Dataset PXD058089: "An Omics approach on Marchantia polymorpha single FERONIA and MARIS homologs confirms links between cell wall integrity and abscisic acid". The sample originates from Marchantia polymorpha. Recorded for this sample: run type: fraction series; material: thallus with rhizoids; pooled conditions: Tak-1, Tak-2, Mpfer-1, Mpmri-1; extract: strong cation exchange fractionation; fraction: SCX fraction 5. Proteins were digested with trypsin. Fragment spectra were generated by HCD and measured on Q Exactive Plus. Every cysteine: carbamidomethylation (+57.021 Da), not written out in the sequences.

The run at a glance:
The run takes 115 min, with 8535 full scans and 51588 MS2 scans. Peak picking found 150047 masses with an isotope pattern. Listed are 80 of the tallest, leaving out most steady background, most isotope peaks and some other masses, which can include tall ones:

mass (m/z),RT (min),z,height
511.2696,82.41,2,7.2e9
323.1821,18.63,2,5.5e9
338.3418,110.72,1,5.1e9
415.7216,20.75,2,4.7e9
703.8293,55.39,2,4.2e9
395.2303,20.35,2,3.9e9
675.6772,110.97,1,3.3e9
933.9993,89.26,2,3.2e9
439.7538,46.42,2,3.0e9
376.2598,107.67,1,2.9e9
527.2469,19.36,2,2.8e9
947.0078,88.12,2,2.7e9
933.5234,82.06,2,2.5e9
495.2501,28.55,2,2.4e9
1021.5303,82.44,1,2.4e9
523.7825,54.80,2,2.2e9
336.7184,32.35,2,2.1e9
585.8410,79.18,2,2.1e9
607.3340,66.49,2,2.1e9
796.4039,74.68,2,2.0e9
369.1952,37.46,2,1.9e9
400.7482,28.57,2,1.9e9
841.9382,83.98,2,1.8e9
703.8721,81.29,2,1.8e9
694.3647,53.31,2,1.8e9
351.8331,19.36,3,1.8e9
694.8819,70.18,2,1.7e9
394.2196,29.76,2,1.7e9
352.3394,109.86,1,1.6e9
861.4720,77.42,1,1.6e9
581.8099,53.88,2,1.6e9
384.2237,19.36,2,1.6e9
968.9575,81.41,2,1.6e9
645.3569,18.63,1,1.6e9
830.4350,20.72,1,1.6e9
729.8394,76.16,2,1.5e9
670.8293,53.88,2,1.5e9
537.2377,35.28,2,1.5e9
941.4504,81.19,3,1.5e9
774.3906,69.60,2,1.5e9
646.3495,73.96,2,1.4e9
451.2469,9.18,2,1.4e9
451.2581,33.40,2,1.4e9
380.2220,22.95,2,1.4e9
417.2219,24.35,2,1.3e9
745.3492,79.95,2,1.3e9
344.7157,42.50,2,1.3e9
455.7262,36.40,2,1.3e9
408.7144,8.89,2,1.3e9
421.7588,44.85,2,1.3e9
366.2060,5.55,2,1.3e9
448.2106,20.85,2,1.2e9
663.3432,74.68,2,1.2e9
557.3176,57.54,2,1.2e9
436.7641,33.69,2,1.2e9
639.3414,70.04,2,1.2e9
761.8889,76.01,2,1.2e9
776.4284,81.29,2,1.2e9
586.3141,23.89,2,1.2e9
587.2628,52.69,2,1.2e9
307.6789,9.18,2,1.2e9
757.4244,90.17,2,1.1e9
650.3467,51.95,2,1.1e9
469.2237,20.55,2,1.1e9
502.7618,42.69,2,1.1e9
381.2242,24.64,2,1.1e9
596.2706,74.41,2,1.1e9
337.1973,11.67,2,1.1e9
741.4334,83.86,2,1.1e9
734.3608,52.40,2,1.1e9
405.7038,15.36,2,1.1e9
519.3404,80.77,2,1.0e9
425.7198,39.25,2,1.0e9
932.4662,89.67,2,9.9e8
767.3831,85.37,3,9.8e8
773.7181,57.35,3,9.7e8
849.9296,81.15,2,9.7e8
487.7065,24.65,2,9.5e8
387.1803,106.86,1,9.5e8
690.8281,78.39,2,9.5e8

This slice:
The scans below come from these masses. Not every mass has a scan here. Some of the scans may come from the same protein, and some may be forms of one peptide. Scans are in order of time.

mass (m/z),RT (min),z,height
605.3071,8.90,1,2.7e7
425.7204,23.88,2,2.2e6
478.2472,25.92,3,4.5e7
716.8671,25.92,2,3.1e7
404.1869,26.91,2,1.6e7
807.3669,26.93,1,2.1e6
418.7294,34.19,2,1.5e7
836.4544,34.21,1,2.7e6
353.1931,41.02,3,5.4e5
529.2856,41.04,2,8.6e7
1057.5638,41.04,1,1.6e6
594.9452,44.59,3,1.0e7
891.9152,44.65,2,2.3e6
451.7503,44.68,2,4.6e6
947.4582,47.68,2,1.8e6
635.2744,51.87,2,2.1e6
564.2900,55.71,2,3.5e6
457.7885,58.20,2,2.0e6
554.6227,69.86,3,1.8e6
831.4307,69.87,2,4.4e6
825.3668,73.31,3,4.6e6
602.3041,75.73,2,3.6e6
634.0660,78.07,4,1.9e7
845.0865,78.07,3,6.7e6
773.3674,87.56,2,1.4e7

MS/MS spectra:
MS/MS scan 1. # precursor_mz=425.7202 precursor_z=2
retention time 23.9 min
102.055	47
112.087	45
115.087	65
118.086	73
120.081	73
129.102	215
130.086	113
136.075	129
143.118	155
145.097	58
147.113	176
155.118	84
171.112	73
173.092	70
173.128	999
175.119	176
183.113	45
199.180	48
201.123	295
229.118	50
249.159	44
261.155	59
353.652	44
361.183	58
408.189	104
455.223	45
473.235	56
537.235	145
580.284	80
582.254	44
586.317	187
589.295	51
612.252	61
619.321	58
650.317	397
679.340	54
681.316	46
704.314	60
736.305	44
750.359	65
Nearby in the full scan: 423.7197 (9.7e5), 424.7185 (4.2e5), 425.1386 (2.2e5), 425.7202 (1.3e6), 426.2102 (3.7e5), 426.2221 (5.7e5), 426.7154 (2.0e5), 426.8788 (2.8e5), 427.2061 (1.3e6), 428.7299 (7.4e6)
Match: SLLEM[Oxidation]NK
Posterior probability: 0.99
Other contenders: none in contention
Source protein: Uncharacterized protein (AXG93_1865s1270, A0A176WGR3)
Assignments:
immonium E	102.055
y1-H2O	129.102
y1-NH3	130.086
y1	147.113
a2	173.128
b2-H2O	183.113
b2	201.123
y2	261.155
y3	408.189
y4-CH4SO	473.235
y4	537.235
y5-CH4SO	586.317
y5	650.317

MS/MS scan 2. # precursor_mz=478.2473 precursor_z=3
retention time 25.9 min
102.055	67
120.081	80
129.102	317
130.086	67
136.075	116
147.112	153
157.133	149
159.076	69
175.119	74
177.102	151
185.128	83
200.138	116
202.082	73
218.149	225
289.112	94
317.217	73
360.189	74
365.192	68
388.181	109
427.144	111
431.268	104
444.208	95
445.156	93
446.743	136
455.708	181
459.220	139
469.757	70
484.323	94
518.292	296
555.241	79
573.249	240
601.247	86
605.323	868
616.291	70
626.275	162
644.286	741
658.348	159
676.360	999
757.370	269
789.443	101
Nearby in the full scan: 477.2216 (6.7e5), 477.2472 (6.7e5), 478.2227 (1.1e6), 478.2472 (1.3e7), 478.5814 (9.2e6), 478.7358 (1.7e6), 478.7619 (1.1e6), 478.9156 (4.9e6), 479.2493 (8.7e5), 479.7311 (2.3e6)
Match: AKEDEALASSNVAK
Posterior probability: 0.99
Other contenders: none in contention
Source protein: Uncharacterized protein (AXG93_1865s1270, A0A176WGR3)
Assignments:
immonium E	102.055
y1-H2O	129.102
y1-NH3	130.086
y1	147.112
AL-CO internal	157.133
AS internal	159.076
AL internal	185.128
b2	200.138
SN internal	202.082
y2	218.149
SSN internal	289.112
y3	317.217
SSNV internal	388.181
b4	444.208
EDEA internal	445.156
y5	518.292
b5-H2O	555.241
b5	573.249
y6	605.323
a6	616.291
b6-H2O	626.275
b6	644.286
y7-H2O	658.348
y7	676.360
b7	757.370
y8	789.443

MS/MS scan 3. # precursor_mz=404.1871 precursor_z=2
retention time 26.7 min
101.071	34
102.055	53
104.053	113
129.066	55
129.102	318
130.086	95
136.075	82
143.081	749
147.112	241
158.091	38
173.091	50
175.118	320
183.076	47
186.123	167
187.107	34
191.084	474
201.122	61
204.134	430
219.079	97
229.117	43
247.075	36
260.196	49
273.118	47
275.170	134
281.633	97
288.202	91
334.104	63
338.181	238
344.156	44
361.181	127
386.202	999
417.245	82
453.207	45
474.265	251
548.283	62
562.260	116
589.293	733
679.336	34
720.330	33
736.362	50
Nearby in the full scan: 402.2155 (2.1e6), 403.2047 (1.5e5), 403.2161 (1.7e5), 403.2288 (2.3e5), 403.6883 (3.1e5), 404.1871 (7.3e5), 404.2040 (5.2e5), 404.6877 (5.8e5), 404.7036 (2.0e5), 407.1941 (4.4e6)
Match: SMDLADR
Posterior probability: 0.99
Other contenders: none in contention
Source protein: Uncharacterized protein (AXG93_1865s1270, A0A176WGR3)
Assignments:
immonium M	104.053
y1-NH3	158.091
y1	175.118
a2	191.084
b2	219.079
y2-NH3	273.118
b3	334.104
y3-NH3	344.156
y3	361.181
y4	474.265
y5	589.293
y6	720.330

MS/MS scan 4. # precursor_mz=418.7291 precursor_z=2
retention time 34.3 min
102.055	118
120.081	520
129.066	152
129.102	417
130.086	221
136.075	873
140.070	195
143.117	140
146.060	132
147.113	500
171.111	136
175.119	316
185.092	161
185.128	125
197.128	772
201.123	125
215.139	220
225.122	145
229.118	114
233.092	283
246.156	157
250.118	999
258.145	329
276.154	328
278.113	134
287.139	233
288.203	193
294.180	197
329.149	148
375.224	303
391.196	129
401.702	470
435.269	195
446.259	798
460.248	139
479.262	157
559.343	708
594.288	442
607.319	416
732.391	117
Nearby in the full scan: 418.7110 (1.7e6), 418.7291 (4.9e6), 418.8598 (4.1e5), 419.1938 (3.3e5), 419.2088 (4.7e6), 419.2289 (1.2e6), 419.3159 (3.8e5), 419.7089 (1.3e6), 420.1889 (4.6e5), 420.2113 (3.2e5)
Match: NYLAVEK
Posterior probability: 0.99
Other contenders: none in contention
Source protein: Uncharacterized protein (AXG93_1865s1270, A0A176WGR3)
Assignments:
immonium E	102.055
y1-H2O	129.102
y1-NH3	130.086
immonium Y	136.075
AV-CO internal	143.117
y1	147.113
AV internal	171.111
LA internal	185.128
VE-CO internal	201.123
VE internal	229.118
a2	250.118
y2-H2O	258.145
y2	276.154
b2	278.113
y3	375.224
b3	391.196
y4	446.259
y5	559.343

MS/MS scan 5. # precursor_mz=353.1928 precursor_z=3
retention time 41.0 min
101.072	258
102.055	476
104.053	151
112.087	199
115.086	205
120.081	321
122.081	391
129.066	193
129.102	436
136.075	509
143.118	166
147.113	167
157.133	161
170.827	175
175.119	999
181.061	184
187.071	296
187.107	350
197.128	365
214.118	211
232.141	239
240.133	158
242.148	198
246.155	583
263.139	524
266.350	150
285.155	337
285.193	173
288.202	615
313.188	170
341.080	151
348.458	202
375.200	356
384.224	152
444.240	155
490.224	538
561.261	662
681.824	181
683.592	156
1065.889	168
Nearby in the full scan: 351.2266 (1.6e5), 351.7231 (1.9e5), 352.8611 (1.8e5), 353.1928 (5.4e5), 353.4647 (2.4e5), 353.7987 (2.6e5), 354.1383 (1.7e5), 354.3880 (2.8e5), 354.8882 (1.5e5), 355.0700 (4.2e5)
Match: VAAAALADEAR
Posterior probability: 0.99
Other contenders: none in contention
Source protein: Uncharacterized protein (AXG93_1865s1270, A0A176WGR3)
Assignments:
immonium E	102.055
immonium R-NH3	112.087
a2	143.118
y1	175.119
AAA internal	214.118
b3	242.148
y2	246.155
AAAA internal	285.155
a4	285.193
b4	313.188
y3	375.200
b5	384.224
y4	490.224
y5	561.261

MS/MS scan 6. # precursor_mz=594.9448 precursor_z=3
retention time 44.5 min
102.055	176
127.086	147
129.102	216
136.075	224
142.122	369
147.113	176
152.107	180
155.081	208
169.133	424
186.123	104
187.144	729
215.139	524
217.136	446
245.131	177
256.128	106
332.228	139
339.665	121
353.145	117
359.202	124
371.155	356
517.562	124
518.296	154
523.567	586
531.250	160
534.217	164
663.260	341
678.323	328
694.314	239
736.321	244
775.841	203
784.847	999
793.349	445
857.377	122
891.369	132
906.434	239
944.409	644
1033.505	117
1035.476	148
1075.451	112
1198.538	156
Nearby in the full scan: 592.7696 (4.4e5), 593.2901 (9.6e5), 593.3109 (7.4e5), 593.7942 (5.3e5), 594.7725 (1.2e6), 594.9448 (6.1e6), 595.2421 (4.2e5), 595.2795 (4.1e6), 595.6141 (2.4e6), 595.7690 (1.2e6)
Match: LTPGTDYEIDCGEGKK
Posterior probability: 0.99
Other contenders: none in contention
Source protein: EndoU domain-containing protein (Mp_5g04160, A0AAF6BET0)
Assignments:
immonium E	102.055
PG-CO internal	127.086
y1-H2O	129.102
immonium Y	136.075
y1	147.113
PG internal	155.081
GK internal	186.123
a2	187.144
b2	215.139
TPG internal	256.128
y3	332.228
y6(2+)	339.665
PGTD internal	371.155
y5	518.296
y14(3+)	523.567
PGTDY internal	534.217
PGTDYE internal	663.260
y6	678.323
y13(2+)	736.321
y14-H2O(2+)	775.841
y14(2+)	784.847
y7	793.349
y8	906.434
y9	1035.476
y10	1198.538

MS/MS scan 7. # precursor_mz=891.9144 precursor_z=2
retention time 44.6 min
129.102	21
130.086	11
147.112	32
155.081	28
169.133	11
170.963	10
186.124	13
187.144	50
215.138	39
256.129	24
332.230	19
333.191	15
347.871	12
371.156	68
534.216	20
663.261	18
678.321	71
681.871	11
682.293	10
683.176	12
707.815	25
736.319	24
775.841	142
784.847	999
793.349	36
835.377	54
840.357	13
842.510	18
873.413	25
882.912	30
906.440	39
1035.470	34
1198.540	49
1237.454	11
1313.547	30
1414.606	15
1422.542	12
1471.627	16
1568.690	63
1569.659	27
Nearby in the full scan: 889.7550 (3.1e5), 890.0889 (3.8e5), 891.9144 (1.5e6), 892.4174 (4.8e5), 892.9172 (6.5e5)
The same neutral mass as scan 6, in a different charge state and at about the same time. The peaks in common include that scan's y3, y6, y7, y8, y9, y10, y13(2+) and y14(2+).
Match: LTPGTDYEIDCGEGKK
Posterior probability: 0.99
Other contenders: none in contention
Source protein: EndoU domain-containing protein (Mp_5g04160, A0AAF6BET0)
Assignments:
y1-H2O	129.102
y1-NH3	130.086
y1	147.112
PG internal	155.081
GK internal	186.124
a2	187.144
b2	215.138
TPG internal	256.129
y3	332.230
PGTD internal	371.156
PGTDY internal	534.216
PGTDYE internal	663.261
y6	678.321
y12(2+)	707.815
y13(2+)	736.319
y14-H2O(2+)	775.841
y14(2+)	784.847
y7	793.349
y15(2+)	835.377
prec-H2O(2+)	882.912
y8	906.440
y9	1035.470
y10	1198.540
y11	1313.547
y12	1414.606
y13	1471.627
y14	1568.690

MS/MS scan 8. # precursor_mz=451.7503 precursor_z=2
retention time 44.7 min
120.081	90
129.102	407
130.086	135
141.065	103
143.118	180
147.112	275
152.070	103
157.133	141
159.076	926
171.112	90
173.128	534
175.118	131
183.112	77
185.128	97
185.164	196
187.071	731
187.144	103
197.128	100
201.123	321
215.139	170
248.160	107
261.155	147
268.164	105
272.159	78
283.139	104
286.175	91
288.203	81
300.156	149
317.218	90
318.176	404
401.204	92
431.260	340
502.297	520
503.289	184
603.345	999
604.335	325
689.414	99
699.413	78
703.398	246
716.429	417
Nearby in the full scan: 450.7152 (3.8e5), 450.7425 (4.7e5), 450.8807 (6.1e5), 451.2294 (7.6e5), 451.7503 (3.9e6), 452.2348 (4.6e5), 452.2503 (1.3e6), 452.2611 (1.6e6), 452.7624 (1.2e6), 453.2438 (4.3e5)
Match: DALTALGNK
Posterior probability: 0.99
Other contenders: none in contention
Source protein: Uncharacterized protein (AXG93_1865s1270, A0A176WGR3)
Assignments:
y1-H2O	129.102
y1-NH3	130.086
LG-CO internal	143.118
y1	147.112
AL-CO internal	157.133
a2	159.076
LG internal	171.112
AL internal	185.128
b2	187.071
LT-CO internal	187.144
LT-H2O internal	197.128
LT internal	215.139
y2	261.155
ALT-H2O internal	268.164
a3	272.159
ALT internal	286.175
b3	300.156
y3	318.176
b4	401.204
y4	431.260
y5	502.297
y6	603.345
y7	716.429

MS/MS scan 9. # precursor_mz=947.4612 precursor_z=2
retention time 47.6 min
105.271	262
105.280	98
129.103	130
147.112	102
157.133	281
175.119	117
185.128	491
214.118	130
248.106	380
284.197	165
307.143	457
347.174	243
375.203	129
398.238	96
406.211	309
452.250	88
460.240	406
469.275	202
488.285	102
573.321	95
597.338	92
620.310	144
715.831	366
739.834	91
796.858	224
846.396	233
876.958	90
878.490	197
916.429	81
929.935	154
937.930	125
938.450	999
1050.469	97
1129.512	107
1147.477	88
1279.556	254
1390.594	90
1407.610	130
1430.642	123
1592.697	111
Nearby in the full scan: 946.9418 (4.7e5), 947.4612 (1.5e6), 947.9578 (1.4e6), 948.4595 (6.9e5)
Match: no reliable match

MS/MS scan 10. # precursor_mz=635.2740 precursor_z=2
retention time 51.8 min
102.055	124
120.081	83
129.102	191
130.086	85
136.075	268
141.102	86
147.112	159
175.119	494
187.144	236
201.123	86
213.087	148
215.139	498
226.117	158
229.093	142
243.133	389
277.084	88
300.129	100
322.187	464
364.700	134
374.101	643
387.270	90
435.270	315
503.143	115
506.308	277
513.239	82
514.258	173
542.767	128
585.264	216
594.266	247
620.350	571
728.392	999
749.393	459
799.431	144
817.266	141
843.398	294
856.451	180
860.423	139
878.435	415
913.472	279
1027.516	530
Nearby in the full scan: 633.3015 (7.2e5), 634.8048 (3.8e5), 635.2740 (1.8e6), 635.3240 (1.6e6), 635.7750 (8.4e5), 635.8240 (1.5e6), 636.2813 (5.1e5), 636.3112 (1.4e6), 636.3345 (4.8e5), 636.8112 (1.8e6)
Match: EDM[Oxidation]EENALFR
Posterior probability: 0.99
Other contenders: none in contention
Source protein: EndoU domain-containing protein (Mp_5g04160, A0AAF6BET0)
Assignments:
a1	102.055
immonium F	120.081
y1	175.119
M[Oxidation]E internal	277.084
y2	322.187
b3-H2O	374.101
y3	435.270
b4-H2O	503.143
y4	506.308
y8(2+)	513.239
y5	620.350
y6	749.393
b7-H2O	817.266
y7-H2O	860.423
y7	878.435
Likely co-fragmented peptide: LENGGAPEDVLR, charge 2, m/z 635.32; its peaks: b2 243.133, y3 387.270, y6 728.392, y7 799.431, y8 856.451, y9 913.472, y10 1027.516

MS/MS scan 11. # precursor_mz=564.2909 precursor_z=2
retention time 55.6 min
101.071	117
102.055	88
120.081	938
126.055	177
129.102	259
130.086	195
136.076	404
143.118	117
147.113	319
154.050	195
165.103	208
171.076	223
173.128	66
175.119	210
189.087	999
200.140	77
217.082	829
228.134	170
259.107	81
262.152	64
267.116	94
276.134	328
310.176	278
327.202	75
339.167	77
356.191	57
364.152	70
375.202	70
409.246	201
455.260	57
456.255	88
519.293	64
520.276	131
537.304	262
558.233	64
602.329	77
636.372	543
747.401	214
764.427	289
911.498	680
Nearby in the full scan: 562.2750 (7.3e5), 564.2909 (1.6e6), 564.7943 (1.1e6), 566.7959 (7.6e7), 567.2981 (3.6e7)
Match: SEFQVQVYK
Posterior probability: 0.99
Other contenders: none in contention
Source protein: COBRA C-terminal domain-containing protein (Mp_1g18890, A0AAF6ARQ0)
Assignments:
immonium Q	101.071
immonium E	102.055
immonium F	120.081
y1-H2O	129.102
y1-NH3	130.086
immonium Y	136.076
y1	147.113
a2	189.087
QV-CO internal	200.140
b2	217.082
QV internal	228.134
FQ internal	276.134
y2	310.176
VQV internal	327.202
QVQ internal	356.191
b3	364.152
FQV internal	375.202
y3	409.246
QVQV internal	455.260
y7(2+)	456.255
y4-H2O	519.293
y4-NH3	520.276
y4	537.304
y5	636.372
y6-NH3	747.401
y6	764.427
y7	911.498

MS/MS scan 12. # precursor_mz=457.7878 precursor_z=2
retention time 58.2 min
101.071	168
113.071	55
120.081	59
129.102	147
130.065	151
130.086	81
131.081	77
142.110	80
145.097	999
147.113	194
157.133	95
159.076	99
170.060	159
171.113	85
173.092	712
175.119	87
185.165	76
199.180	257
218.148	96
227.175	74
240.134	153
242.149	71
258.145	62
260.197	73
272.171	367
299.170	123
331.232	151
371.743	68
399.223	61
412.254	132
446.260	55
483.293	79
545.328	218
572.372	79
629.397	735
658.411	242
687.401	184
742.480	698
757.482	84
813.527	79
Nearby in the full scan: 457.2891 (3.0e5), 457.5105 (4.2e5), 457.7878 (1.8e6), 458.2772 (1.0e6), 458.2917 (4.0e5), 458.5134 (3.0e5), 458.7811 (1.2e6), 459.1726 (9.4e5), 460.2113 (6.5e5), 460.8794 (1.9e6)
Match: TALGLQLAK
Posterior probability: 0.99
Other contenders: none in contention
Source protein: COBRA C-terminal domain-containing protein (Mp_1g18890, A0AAF6ARQ0)
Assignments:
immonium Q	101.071
y1-H2O	129.102
y1-NH3	130.086
a2	145.097
y1	147.113
LG internal	171.113
b2	173.092
y2	218.148
LQ internal	242.149
GLQ internal	299.170
y3	331.232
y7(2+)	371.743
LGLQ internal	412.254
y5	572.372
y6	629.397
y7	742.480
y8	813.527
Likely co-fragmented peptide: GTVIVDALK, charge 2, m/z 458.28; its peaks: b2 159.076, b3 258.145, y2 260.197, y4 446.260, y5 545.328, y6 658.411, y7 757.482

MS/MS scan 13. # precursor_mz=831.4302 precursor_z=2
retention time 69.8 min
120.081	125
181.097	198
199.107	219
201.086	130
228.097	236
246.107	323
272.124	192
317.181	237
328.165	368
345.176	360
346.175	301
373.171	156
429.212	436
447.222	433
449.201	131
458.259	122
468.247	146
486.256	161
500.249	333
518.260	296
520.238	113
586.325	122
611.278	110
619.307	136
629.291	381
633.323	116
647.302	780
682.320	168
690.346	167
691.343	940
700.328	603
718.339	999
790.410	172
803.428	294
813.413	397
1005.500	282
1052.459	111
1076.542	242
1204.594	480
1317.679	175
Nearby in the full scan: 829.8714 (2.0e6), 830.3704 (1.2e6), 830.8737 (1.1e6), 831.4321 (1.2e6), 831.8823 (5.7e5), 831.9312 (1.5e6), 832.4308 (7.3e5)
Match: SSAVLGAASQVPCSLSK
Posterior probability: 0.90
Other contenders: none in contention
Source protein: Uncharacterized protein (AXG93_1865s1270, A0A176WGR3)
Assignments:
b3-H2O	228.097
b3	246.107
a4	317.181
b4	345.176
b5	458.259
y6	691.343
y7	790.410
y9	1005.500
y10	1076.542
y12	1204.594
y13	1317.679

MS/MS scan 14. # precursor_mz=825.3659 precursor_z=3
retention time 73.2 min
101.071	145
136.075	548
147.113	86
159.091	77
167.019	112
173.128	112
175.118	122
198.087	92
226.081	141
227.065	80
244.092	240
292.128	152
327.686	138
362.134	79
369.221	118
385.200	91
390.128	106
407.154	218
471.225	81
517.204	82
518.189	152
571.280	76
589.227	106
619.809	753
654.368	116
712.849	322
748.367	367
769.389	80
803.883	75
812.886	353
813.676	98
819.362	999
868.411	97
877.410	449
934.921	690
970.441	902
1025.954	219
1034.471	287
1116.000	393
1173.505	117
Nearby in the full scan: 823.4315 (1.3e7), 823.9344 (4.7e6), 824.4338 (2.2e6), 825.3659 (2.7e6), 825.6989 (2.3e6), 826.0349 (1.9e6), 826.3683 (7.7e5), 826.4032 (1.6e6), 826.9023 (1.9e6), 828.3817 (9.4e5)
Match: QDYQADEEAWPSLGDDERPPR
Posterior probability: 0.99
Other contenders: none in contention
Source protein: EndoU domain-containing protein (Mp_5g04160, A0AAF6BET0)
Assignments:
a1	101.071
immonium Y	136.075
immonium W	159.091
y1	175.118
b2-H2O	226.081
b2-NH3	227.065
b2	244.092
YQ internal	292.128
y5(2+)	327.686
y3	369.221
y6(2+)	385.200
b3-NH3	390.128
b3	407.154
y8(2+)	471.225
b4-H2O	517.204
b4-NH3	518.189
y10(2+)	571.280
b5-NH3	589.227
y11(2+)	619.809
y5	654.368
y12(2+)	712.849
y13(2+)	748.367
y6	769.389
y14-H2O(2+)	803.883
y14(2+)	812.886
prec-H2O(3+)	819.362
y15-H2O(2+)	868.411
y15(2+)	877.410
y16(2+)	934.921
y17(2+)	970.441
y18-NH3(2+)	1025.954
y18(2+)	1034.471
y19(2+)	1116.000
y20(2+)	1173.505

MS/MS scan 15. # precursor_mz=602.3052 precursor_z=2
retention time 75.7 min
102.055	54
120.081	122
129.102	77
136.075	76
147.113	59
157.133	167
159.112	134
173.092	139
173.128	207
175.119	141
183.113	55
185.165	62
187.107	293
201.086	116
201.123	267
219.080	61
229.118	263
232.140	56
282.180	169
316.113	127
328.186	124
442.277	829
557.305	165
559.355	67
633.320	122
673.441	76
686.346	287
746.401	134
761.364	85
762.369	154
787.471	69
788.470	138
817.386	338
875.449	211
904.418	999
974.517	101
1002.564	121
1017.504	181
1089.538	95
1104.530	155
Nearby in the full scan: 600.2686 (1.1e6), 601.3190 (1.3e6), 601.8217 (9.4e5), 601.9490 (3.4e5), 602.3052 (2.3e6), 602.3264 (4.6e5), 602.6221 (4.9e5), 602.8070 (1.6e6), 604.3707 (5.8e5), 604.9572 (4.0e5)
Match: VSISMEDPLGR
Posterior probability: 0.99
Other contenders: none in contention
Source protein: COBRA C-terminal domain-containing protein (Mp_1g18890, A0AAF6ARQ0)
Assignments:
immonium E	102.055
a2	159.112
SI-CO internal	173.128
y1	175.119
SI-H2O internal	183.113
b2	187.107
SI internal	201.123
SM internal	219.080
y2	232.140
b3-H2O	282.180
y4	442.277
y5	557.305
y6	686.346
y7	817.386
y8	904.418
y9	1017.504
y10	1104.530

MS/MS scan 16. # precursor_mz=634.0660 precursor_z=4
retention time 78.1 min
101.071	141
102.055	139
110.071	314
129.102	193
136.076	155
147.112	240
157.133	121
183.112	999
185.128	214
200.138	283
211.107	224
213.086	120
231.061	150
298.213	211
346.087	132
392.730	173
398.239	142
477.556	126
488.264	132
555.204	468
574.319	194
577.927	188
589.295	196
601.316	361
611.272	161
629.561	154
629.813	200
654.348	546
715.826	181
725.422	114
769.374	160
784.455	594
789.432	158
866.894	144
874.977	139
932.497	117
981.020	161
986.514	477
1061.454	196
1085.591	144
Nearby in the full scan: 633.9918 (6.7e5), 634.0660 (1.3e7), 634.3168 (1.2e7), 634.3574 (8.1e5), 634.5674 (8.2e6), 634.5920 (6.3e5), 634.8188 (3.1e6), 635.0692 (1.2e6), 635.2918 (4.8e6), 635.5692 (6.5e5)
Match: QVDDDPDGDKLLHVSDPLEQAVK
Posterior probability: 0.90
Other contenders: none in contention
Source protein: Uncharacterized protein (AXG93_1865s1270, A0A176WGR3)
Assignments:
a1	101.071
immonium E	102.055
immonium H	110.071
y1-H2O	129.102
y1	147.112
a2	200.138
b2-NH3	211.107
DP internal	213.086
DD internal	231.061
DDD internal	346.087
y7(2+)	392.730
b5-H2O	555.204
y5	574.319
prec-H2O(4+)	629.561
prec-NH3(4+)	629.813
y18(3+)	654.348
b13-H2O(2+)	715.826
y21(3+)	769.374
y7	784.455
y16(2+)	874.977
y17(2+)	932.497
y18(2+)	981.020
y9	986.514
y10	1085.591

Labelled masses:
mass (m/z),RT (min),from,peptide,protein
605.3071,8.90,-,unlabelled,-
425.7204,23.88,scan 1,SLLEM[Oxidation]NK,Uncharacterized protein (A0A176WGR3)
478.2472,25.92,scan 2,AKEDEALASSNVAK,Uncharacterized protein (A0A176WGR3)
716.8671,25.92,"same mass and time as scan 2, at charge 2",AKEDEALASSNVAK,Uncharacterized protein (A0A176WGR3)
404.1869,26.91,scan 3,SMDLADR,Uncharacterized protein (A0A176WGR3)
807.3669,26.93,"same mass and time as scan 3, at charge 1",SMDLADR,Uncharacterized protein (A0A176WGR3)
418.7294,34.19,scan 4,NYLAVEK,Uncharacterized protein (A0A176WGR3)
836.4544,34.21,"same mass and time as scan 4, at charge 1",NYLAVEK,Uncharacterized protein (A0A176WGR3)
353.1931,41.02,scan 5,VAAAALADEAR,Uncharacterized protein (A0A176WGR3)
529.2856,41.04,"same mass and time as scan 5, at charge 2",VAAAALADEAR,Uncharacterized protein (A0A176WGR3)
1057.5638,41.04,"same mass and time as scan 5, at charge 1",VAAAALADEAR,Uncharacterized protein (A0A176WGR3)
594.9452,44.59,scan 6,LTPGTDYEIDCGEGKK,EndoU domain-containing protein (A0AAF6BET0)
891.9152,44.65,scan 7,LTPGTDYEIDCGEGKK,EndoU domain-containing protein (A0AAF6BET0)
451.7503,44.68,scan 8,DALTALGNK,Uncharacterized protein (A0A176WGR3)
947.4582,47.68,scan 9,unlabelled,-
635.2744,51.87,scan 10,EDM[Oxidation]EENALFR,EndoU domain-containing protein (A0AAF6BET0)
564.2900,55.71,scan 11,SEFQVQVYK,COBRA C-terminal domain-containing protein (A0AAF6ARQ0)
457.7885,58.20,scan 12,TALGLQLAK,COBRA C-terminal domain-containing protein (A0AAF6ARQ0)
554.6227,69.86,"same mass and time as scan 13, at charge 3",SSAVLGAASQVPCSLSK,Uncharacterized protein (A0A176WGR3)
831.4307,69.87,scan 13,SSAVLGAASQVPCSLSK,Uncharacterized protein (A0A176WGR3)
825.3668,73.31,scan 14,QDYQADEEAWPSLGDDERPPR,EndoU domain-containing protein (A0AAF6BET0)
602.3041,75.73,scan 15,VSISMEDPLGR,COBRA C-terminal domain-containing protein (A0AAF6ARQ0)
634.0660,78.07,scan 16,QVDDDPDGDKLLHVSDPLEQAVK,Uncharacterized protein (A0A176WGR3)
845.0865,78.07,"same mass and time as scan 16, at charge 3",QVDDDPDGDKLLHVSDPLEQAVK,Uncharacterized protein (A0A176WGR3)
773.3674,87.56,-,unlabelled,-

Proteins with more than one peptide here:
- Scans 1, 2, 3, 4, 5, 8, 13 and 16: 8 peptides of Uncharacterized protein (AXG93_1865s1270, A0A176WGR3). These scans cover residues 499-516, 580-586, 687-700, 711-733, 816-831 and 931-947 of its 952 residues.
- Scans 6, 7, 10 and 14: 3 peptides of EndoU domain-containing protein (Mp_5g04160, A0AAF6BET0). These scans cover residues 94-114, 225-240 and 245-254 of its 480 residues.
- Scans 11, 12 and 15: 3 peptides of COBRA C-terminal domain-containing protein (Mp_1g18890, A0AAF6ARQ0). These scans cover residues 278-288, 383-391 and 510-518 of its 697 residues.